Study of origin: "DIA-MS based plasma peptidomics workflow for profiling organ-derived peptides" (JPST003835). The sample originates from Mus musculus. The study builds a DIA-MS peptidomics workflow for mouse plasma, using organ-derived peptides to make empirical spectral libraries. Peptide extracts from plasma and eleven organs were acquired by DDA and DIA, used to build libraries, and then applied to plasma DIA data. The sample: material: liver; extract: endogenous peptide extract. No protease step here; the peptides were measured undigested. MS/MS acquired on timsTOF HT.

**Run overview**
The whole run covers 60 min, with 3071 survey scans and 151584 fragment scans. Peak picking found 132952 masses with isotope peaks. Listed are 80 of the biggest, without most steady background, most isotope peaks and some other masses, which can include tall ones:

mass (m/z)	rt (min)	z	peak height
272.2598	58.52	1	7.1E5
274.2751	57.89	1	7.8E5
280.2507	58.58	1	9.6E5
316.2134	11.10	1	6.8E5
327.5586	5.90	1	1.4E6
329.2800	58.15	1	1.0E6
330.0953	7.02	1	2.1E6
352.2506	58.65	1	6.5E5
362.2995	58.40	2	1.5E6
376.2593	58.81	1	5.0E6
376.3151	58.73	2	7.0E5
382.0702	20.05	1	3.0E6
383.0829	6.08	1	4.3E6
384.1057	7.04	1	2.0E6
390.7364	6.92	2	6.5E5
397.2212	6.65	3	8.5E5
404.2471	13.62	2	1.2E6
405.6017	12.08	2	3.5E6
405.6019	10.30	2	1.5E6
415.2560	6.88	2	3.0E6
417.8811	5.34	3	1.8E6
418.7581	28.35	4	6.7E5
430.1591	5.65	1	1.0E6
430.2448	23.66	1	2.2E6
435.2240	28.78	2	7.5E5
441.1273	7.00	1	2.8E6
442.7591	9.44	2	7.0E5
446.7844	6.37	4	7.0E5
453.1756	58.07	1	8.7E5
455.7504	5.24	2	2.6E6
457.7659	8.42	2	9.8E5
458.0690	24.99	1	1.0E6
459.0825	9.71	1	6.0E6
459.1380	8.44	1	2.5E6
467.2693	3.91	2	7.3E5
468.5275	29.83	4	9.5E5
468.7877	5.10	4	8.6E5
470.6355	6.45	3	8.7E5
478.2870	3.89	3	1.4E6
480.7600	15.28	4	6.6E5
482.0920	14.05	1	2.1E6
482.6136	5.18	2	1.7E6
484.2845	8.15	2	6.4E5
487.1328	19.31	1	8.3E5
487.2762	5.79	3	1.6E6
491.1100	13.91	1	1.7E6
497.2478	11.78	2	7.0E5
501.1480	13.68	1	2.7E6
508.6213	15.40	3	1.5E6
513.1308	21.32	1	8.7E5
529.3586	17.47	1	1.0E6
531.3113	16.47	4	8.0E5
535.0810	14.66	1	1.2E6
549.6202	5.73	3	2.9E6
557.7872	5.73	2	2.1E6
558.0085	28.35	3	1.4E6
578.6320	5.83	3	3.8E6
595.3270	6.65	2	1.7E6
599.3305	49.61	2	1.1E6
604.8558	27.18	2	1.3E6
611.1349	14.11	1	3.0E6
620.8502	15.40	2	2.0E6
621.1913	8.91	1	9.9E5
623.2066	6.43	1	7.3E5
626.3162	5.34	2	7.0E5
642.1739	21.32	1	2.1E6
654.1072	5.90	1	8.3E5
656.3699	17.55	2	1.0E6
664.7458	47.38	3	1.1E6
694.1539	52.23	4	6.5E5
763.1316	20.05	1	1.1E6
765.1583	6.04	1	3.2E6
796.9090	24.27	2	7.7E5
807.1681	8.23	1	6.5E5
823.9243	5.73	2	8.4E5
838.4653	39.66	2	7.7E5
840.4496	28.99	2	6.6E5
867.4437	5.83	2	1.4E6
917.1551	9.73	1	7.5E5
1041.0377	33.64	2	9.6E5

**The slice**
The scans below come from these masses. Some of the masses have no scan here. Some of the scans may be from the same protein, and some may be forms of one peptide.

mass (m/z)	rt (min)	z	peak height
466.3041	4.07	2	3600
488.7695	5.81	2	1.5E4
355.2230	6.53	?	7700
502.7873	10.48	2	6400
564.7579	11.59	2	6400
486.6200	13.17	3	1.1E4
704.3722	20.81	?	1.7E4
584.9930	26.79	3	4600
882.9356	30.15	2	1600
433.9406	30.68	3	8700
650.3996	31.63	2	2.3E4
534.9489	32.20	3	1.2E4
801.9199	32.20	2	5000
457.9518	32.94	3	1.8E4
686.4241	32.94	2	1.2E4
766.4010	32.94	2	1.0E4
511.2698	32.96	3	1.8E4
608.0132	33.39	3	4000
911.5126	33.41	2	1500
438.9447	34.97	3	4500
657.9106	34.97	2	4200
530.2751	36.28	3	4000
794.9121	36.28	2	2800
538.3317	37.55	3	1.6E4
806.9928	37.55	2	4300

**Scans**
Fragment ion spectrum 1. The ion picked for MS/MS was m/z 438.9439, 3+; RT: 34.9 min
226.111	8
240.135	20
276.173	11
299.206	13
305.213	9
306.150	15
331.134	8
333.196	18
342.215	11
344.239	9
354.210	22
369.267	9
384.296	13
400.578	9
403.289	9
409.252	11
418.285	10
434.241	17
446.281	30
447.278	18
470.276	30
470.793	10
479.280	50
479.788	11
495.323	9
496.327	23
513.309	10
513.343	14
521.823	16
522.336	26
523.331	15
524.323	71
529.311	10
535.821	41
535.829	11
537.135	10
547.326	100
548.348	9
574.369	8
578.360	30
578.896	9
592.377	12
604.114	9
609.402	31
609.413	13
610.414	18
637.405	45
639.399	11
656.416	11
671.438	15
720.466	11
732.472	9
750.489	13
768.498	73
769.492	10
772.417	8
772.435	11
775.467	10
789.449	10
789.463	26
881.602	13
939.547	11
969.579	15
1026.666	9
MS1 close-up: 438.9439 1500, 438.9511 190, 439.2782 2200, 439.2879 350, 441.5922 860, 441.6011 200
Candidate sequences:
#1 TGFKIPQKGILI (99%)
Fragment ions:
  299.21 internal-KGI
  434.24 b4
  470.28 b9-H2O 2+
  479.28 b9 2+
  524.32 internal-PQKGI
  529.31 b5-H2O
  535.82 b10 2+
  547.33 b5
  637.41 internal-PQKGIL
  671.44 y6
  768.50 y7
  772.44 b7
  939.55 b9-H2O

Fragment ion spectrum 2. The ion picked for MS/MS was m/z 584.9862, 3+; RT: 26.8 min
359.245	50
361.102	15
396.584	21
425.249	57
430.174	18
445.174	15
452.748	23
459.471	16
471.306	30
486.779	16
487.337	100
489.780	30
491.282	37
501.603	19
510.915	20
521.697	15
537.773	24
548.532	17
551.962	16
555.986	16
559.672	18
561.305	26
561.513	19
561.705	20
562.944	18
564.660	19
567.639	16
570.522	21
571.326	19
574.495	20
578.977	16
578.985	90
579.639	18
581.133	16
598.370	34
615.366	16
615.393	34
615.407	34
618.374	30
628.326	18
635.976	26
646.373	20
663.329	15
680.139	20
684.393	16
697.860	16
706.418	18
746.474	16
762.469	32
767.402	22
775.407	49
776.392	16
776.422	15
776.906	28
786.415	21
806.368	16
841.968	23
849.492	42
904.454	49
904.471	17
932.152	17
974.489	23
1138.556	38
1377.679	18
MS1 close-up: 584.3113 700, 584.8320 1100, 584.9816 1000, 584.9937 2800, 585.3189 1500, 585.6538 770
Candidate sequences:
#1 AIGRTFEESFQKALR (99%)
Fragment ions:
  359.25 y3
  425.25 y7 2+
  487.34 y4
  489.78 y8 2+
  561.31 y14 3+
  578.99 p-H2O 3+
  598.37 y5-NH3
  615.39 y5
  618.37 a6
  646.37 b6
  697.86 b12 2+
  762.47 y6
  775.41 b7
  776.39 y13-NH3 2+
  849.49 y7
  904.45 b8
  1138.56 b10
  1377.68 b12-NH3

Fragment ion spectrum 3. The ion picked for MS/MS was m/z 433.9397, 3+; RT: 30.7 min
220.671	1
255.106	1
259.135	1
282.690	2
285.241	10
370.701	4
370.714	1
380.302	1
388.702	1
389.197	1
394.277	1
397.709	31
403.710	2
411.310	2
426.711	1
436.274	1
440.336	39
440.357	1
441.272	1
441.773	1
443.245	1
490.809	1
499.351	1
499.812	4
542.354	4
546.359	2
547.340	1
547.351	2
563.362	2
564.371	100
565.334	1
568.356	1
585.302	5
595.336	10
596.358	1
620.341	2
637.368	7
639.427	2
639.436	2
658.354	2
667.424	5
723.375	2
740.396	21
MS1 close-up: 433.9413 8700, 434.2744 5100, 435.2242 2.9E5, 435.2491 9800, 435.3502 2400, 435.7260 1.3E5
Candidate sequences:
#1 SRVEVSKVLILG (60%)
Fragment ions:
  499.81 b9 2+
  547.34 b10-H2O 2+
  658.35 b6

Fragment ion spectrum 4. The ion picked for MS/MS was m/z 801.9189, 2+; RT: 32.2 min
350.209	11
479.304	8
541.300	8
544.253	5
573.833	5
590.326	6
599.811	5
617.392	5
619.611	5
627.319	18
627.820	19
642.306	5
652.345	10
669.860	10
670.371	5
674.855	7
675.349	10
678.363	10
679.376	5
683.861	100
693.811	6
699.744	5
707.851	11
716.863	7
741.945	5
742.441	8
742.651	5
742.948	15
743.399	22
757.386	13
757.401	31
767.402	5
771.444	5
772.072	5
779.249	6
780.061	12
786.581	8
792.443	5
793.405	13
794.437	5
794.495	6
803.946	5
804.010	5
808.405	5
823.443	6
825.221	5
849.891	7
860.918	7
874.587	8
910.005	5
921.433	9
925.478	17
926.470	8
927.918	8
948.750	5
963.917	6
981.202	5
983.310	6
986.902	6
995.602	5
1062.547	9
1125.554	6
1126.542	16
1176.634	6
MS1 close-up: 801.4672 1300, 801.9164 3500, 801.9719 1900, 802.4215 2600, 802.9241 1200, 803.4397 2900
Candidate sequences:
#1 VAEQLHNEGFKLFA (99%)
Fragment ions:
  350.21 y3
  541.30 b5
  627.32 b11 2+
  627.82 b11 2+ isotope
  652.35 y11 2+
  674.86 b12-H2O 2+
  675.35 b12-NH3 2+
  678.36 b6
  683.86 b12 2+
  707.85 y12-H2O 2+
  716.86 y12 2+
  757.40 b13 2+
  793.41 p-NH3 2+
  921.43 b8
  925.48 y8
  1062.55 y9
  1125.55 b10

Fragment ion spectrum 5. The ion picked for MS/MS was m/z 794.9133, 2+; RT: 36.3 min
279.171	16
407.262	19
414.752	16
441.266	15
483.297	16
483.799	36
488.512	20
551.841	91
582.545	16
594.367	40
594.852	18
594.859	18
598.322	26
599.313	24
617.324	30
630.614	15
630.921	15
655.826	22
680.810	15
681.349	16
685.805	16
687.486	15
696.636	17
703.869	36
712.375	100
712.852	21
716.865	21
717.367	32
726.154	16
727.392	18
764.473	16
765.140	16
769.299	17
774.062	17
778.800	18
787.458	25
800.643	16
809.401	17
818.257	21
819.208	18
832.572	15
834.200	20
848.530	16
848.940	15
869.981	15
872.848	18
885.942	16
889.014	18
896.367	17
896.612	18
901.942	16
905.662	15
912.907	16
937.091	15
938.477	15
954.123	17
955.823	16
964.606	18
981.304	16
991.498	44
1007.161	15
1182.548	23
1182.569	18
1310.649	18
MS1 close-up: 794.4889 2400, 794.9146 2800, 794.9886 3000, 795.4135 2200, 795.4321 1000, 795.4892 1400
Candidate sequences:
#1 GVAEQLHNEGFKLF (90%)
Fragment ions:
  279.17 y2
  407.26 y3
  598.32 b6
  655.83 b12 2+
  681.35 y11 2+
  703.87 b13-NH3 2+
  712.38 b13 2+
  716.87 y12 2+
  717.37 b7-H2O
  991.50 y8
  1182.55 b11
  1310.65 b12

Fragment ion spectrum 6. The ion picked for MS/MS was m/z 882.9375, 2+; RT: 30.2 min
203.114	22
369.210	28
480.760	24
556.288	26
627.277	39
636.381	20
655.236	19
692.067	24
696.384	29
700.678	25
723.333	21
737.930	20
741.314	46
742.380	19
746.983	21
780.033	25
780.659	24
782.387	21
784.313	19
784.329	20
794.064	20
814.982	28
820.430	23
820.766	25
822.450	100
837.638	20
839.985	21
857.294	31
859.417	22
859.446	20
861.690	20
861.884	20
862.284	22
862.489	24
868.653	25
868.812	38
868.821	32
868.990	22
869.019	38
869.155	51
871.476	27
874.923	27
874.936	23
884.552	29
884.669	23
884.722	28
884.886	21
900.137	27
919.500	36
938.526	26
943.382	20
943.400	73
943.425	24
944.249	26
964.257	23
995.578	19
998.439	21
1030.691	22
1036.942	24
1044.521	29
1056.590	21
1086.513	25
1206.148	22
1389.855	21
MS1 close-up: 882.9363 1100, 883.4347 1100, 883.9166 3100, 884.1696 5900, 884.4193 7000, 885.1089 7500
Candidate sequences:
#1 VPATPVAWPSQEGQNPS (90%)
Fragment ions:
  369.21 b4
  636.38 b7
  741.31 y7-H2O
  822.45 b8
  919.50 b9
  943.40 y9

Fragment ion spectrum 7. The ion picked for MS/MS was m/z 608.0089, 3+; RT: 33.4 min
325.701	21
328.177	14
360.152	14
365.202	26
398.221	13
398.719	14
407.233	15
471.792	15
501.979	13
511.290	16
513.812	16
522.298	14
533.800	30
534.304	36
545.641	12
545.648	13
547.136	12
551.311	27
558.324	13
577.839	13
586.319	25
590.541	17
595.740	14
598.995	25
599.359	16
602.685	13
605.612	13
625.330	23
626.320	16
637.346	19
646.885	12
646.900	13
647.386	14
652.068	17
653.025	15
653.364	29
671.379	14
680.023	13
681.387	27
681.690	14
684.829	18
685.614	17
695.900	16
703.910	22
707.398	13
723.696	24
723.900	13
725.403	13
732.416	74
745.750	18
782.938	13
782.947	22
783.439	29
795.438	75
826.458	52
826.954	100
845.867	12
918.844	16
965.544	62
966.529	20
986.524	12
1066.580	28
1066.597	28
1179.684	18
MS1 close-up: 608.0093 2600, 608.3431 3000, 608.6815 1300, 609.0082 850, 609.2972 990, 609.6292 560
Candidate sequences:
#1 GISTGNIITGLAAGAKSYK (99%)
Fragment ions:
  360.15 internal-STGN
  398.22 y8 2+
  522.30 y16 3+
  533.80 y11 2+
  534.30 y11 2+ isotope
  551.31 y17 3+
  625.33 b7-H2O
  626.32 b7-NH3
  646.89 y13 2+
  647.39 y13 2+ isotope
  653.36 y6
  703.91 y14 2+
  723.90 y15-NH3 2+
  732.42 y15 2+
  782.94 y16 2+
  795.44 y8
  826.46 y17 2+
  826.95 y17 2+ isotope
  965.54 y10
  1066.60 y11
  1179.68 y12

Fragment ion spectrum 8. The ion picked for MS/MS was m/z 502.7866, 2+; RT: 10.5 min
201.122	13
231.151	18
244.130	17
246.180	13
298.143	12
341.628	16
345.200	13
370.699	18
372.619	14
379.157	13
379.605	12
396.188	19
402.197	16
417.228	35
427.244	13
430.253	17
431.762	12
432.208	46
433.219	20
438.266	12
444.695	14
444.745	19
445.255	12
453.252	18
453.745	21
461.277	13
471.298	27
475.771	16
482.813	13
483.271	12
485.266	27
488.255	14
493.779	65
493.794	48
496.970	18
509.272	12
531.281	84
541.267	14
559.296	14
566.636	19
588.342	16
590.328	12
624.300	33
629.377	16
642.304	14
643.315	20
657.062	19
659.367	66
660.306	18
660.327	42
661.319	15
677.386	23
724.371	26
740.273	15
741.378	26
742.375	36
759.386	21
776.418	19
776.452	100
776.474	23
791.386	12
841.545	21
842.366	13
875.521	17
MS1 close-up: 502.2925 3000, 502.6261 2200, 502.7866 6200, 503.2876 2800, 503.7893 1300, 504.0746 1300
Candidate sequences:
#1 EVSTKDVKV (98%)
Fragment ions:
  201.12 a2
  246.18 y2
  298.14 b3-H2O
  432.21 internal-STKD
  438.27 y8 2+
  493.78 p-H2O 2+
  642.30 b6-H2O
  660.33 b6
  741.38 b7-H2O
  742.38 b7-NH3
  759.39 b7
  776.45 y7
  875.52 y8

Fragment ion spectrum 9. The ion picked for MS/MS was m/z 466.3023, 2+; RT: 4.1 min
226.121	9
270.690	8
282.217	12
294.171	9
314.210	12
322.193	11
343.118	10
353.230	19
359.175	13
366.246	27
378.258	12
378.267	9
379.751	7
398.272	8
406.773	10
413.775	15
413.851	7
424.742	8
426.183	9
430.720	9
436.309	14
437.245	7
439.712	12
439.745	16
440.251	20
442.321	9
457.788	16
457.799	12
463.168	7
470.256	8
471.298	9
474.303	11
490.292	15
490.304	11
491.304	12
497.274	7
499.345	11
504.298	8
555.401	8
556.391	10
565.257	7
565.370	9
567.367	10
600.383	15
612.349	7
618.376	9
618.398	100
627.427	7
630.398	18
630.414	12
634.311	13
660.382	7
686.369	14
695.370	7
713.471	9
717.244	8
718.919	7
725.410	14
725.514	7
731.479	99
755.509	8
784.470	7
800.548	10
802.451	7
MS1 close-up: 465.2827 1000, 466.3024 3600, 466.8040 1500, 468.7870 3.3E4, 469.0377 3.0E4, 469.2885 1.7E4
Candidate sequences:
#1 SLIKKGKGT (99%)
Fragment ions:
  314.21 b3
  366.25 y7 2+
  378.26 b7 2+
  406.77 b8 2+
  413.78 y8-H2O 2+
  457.79 p-NH3 2+
  490.30 y5
  600.38 y6-H2O
  618.40 y6
  627.43 b6
  713.47 y7-H2O
  731.48 y7
  755.51 b7

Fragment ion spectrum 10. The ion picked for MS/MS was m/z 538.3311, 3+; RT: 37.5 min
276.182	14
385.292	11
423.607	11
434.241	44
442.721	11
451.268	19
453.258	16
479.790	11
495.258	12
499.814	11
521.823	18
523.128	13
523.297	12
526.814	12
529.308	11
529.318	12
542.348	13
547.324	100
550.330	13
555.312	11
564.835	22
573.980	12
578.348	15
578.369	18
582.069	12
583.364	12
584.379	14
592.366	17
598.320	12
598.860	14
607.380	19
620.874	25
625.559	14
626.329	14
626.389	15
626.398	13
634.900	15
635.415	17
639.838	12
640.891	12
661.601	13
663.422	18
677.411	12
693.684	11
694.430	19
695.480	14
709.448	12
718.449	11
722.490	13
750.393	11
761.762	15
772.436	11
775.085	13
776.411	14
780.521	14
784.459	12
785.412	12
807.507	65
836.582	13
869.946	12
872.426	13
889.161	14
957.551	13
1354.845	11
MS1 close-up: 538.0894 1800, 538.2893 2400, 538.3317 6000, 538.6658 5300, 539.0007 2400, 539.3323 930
Compared with scan 1, this peptide measures about 298.16 Da heavier. The peaks in common include scan 1's b4, b5 and b7.
Candidate sequences:
#1 TGFKIPQKGILIGIQ (90%)
Fragment ions:
  434.24 b4
  526.81 b10-H2O 2+
  529.31 b5-H2O
  547.32 b5
  583.36 b11-H2O 2+
  592.37 b11 2+
  677.41 b13 2+
  772.44 b7
  957.55 b9

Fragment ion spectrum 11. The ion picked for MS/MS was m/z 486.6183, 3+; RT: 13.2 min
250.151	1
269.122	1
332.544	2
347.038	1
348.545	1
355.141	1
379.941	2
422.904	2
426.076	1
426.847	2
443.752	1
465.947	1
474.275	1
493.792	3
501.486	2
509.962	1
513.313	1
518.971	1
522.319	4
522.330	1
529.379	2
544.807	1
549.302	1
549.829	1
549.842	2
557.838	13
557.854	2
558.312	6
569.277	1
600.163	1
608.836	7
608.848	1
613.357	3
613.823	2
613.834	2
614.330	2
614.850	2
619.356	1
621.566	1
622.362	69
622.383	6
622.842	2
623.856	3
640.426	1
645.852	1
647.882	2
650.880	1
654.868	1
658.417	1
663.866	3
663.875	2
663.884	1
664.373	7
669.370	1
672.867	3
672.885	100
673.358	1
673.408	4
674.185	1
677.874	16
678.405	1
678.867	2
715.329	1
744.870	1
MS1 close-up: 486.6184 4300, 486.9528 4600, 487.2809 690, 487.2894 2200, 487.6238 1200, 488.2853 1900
Candidate sequences:
#1 LTEAQTRELRLK (95%)
Fragment ions:
  513.31 y8-H2O 2+
  522.32 y8 2+
  529.38 y4
  557.84 y9 2+
  613.36 y10-H2O 2+
  613.83 y10-NH3 2+
  622.36 y10 2+
  640.43 y5-H2O
  658.42 y5
  663.88 y11-H2O 2+
  664.37 y11-NH3 2+
  672.89 y11 2+

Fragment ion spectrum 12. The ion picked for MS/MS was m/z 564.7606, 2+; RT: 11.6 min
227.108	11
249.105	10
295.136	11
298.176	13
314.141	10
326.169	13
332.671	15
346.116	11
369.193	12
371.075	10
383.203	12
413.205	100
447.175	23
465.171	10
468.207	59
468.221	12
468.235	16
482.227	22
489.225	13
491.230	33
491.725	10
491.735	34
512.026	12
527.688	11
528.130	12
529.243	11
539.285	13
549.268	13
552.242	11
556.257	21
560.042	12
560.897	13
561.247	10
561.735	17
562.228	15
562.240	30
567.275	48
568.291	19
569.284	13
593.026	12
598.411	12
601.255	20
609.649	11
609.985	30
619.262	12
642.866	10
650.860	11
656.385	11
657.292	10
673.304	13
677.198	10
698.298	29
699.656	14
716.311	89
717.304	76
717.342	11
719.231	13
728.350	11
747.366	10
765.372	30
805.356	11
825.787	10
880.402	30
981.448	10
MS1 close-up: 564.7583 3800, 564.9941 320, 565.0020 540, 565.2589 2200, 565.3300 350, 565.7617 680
Candidate sequences:
#1 PEVSPGPTDTE (99%)
Fragment ions:
  249.11 y2
  298.18 a3
  326.17 b3
  413.21 b4
  447.18 y4-H2O
  468.21 internal-PGPTD
  549.27 b6-H2O
  562.24 y5
  567.28 b6
  601.26 y6-H2O
  619.26 y6
  698.30 y7-H2O
  716.31 y7
  747.37 b8-H2O
  765.37 b8
  880.40 b9
  981.45 b10

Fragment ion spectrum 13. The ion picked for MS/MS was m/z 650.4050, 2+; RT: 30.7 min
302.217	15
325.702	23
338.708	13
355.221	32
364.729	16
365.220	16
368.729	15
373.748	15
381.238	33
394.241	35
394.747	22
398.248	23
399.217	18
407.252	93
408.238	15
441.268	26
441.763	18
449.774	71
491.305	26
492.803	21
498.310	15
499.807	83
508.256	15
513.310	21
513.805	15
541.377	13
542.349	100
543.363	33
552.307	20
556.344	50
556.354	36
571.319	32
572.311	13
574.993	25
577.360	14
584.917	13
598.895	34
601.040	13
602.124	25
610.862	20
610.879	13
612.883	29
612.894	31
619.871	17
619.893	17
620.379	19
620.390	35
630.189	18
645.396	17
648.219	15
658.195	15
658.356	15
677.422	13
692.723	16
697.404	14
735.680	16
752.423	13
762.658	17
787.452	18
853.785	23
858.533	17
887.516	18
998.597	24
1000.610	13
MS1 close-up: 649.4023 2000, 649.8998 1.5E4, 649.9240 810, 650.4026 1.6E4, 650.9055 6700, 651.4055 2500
Candidate sequences:
#1 SRVEVSKVLILG (90%)
Fragment ions:
  499.81 b9 2+
  556.34 b10 2+
  571.32 b5
  612.88 b11 2+
  658.36 b6
  998.60 b9

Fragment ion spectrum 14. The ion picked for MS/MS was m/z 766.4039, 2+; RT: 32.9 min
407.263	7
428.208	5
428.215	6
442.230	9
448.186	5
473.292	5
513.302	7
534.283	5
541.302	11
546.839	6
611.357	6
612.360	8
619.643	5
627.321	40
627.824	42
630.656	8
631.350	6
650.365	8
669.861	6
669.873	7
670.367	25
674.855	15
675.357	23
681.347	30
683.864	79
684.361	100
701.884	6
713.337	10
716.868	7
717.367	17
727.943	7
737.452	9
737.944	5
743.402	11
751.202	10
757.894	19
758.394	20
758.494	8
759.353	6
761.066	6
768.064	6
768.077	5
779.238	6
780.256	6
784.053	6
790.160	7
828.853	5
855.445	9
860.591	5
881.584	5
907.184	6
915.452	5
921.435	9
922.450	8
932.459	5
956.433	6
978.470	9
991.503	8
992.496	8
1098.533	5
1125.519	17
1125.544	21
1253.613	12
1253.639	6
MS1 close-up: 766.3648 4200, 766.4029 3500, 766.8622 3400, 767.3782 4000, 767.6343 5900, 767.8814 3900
Compared with scan 5, the neutral mass is about 57.02 Da lighter. Recurring here: that scan's y3, y8, y11 2+ and y12 2+. Shifted by that mass, divided by the ion's charge: that scan's b6 to 541.30 (b5 here), b11 to 1125.54 (b10 here), b12 to 1253.64 (b11 here), b12 2+ to 627.32 (b11 2+ here), b13 2+ to 683.86 (b12 2+ here).
Candidate sequences:
#1 VAEQLHNEGFKLF (99%)
Fragment ions:
  407.26 y3
  428.22 b4
  442.23 internal-AEQL
  448.19 internal-NEGF
  513.30 a5
  541.30 b5
  611.36 y5
  627.32 b11 2+
  627.82 b11 2+ isotope
  674.86 b12-H2O 2+
  675.36 b12-NH3 2+
  681.35 y11 2+
  683.86 b12 2+
  684.36 b12 2+ isotope
  716.87 y12 2+
  757.89 p-NH3 2+
  758.39 p-NH3 2+ isotope
  921.44 b8
  978.47 b9
  991.50 y8
  1125.54 b10
  1253.64 b11

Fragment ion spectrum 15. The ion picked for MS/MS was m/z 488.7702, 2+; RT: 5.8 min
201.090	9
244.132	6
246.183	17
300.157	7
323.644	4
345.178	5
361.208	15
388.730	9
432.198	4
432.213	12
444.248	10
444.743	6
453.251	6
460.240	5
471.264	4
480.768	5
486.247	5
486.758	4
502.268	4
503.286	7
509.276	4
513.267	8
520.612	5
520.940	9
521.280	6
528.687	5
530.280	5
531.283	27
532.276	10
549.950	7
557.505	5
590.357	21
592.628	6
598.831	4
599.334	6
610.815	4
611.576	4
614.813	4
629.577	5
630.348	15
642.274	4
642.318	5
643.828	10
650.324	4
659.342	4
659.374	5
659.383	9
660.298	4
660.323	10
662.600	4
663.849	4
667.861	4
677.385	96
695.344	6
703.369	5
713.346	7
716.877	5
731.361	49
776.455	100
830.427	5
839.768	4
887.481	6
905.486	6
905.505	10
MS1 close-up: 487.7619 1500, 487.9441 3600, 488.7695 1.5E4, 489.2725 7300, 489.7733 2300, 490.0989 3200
Candidate sequences:
#1 AEVSTKDVK (99%)
Fragment ions:
  201.09 b2
  244.13 internal-KD
  246.18 y2
  300.16 b3
  345.18 internal-TKD
  361.21 y3
  388.73 y7 2+
  432.21 internal-STKD
  444.25 y8-H2O 2+
  444.74 y8-NH3 2+
  453.25 y8 2+
  590.36 y5
  659.37 y6-H2O
  677.39 y6
  703.37 a7
  713.35 b7-H2O
  731.36 b7
  776.46 y7
  830.43 b8
  887.48 y8-H2O
  905.49 y8

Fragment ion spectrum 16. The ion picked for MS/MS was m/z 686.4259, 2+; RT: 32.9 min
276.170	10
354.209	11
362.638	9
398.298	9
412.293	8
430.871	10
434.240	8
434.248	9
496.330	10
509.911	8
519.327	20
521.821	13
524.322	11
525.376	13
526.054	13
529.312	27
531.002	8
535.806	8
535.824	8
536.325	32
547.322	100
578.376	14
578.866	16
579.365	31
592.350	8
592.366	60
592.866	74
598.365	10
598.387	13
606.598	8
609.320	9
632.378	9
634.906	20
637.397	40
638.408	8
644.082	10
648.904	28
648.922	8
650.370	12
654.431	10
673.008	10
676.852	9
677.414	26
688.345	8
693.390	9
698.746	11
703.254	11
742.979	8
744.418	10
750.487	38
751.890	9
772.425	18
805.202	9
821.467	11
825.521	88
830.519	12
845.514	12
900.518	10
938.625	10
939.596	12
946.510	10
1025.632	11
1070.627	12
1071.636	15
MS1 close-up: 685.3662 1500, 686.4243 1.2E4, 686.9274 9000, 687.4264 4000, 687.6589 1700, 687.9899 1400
Relative to scan 1, the neutral mass is about 57.03 Da heavier. The peaks in common include scan 1's b4, b5, b7 and b10 2+. Moved by the same mass: that scan's y7 to 825.52 (y8 here).
Candidate sequences:
#1 TGFKIPQKGILIG (99%)
Fragment ions:
  412.29 internal-KGIL
  434.24 b4
  519.33 a5
  529.31 b5-H2O
  535.82 b10 2+
  547.32 b5
  592.37 b11 2+
  592.87 b11 2+ isotope
  637.40 internal-PQKGIL
  648.90 b12 2+
  677.41 p-H2O 2+
  772.43 b7
  825.52 y8
  900.52 b8
  1070.63 b10

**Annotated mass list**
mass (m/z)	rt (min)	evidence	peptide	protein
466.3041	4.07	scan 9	SLIKKGKGT	Cps1
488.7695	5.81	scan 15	AEVSTKDVK	Cps1
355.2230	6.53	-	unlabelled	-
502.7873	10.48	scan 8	EVSTKDVKV	Cps1
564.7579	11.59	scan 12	PEVSPGPTDTE	Cps1
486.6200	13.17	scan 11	LTEAQTRELRLK	Cps1
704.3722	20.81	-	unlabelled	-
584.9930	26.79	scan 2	AIGRTFEESFQKALR	Cps1
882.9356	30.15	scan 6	VPATPVAWPSQEGQNPS	Cps1
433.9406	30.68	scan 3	SRVEVSKVLILG (uncertain)	Cps1, if the peptide is right
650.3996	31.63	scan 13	SRVEVSKVLILG	Cps1
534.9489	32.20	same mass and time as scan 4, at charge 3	VAEQLHNEGFKLFA	Cps1
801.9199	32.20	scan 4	VAEQLHNEGFKLFA	Cps1
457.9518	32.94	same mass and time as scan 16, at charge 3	TGFKIPQKGILIG	Cps1
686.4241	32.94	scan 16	TGFKIPQKGILIG	Cps1
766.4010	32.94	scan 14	VAEQLHNEGFKLF	Cps1
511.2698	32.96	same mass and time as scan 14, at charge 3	VAEQLHNEGFKLF	Cps1
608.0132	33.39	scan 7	GISTGNIITGLAAGAKSYK	Cps1
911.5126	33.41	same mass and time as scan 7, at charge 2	GISTGNIITGLAAGAKSYK	Cps1
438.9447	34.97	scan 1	TGFKIPQKGILI	Cps1
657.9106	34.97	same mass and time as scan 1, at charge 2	TGFKIPQKGILI	Cps1
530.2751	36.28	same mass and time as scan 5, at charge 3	GVAEQLHNEGFKLF	Cps1
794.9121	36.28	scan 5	GVAEQLHNEGFKLF	Cps1
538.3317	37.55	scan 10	TGFKIPQKGILIGIQ	Cps1
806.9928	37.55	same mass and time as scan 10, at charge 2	TGFKIPQKGILIGIQ	Cps1

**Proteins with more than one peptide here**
- Scans 1, 2, 4, 5, 6, 7, 8, 9, 10, 11, 12, 13, 14, 15 and 16: 15 peptides of Carbamoyl-phosphate synthase [ammonia], mitochondrial (Cps1, Q8C196). These scans cover residues 202-211, 292-310, 378-388, 396-404, 418-429, 800-814, 923-934, 1353-1367, 1376-1390 and 1403-1419 of its 1500 residues. Scan 3 may belong here too.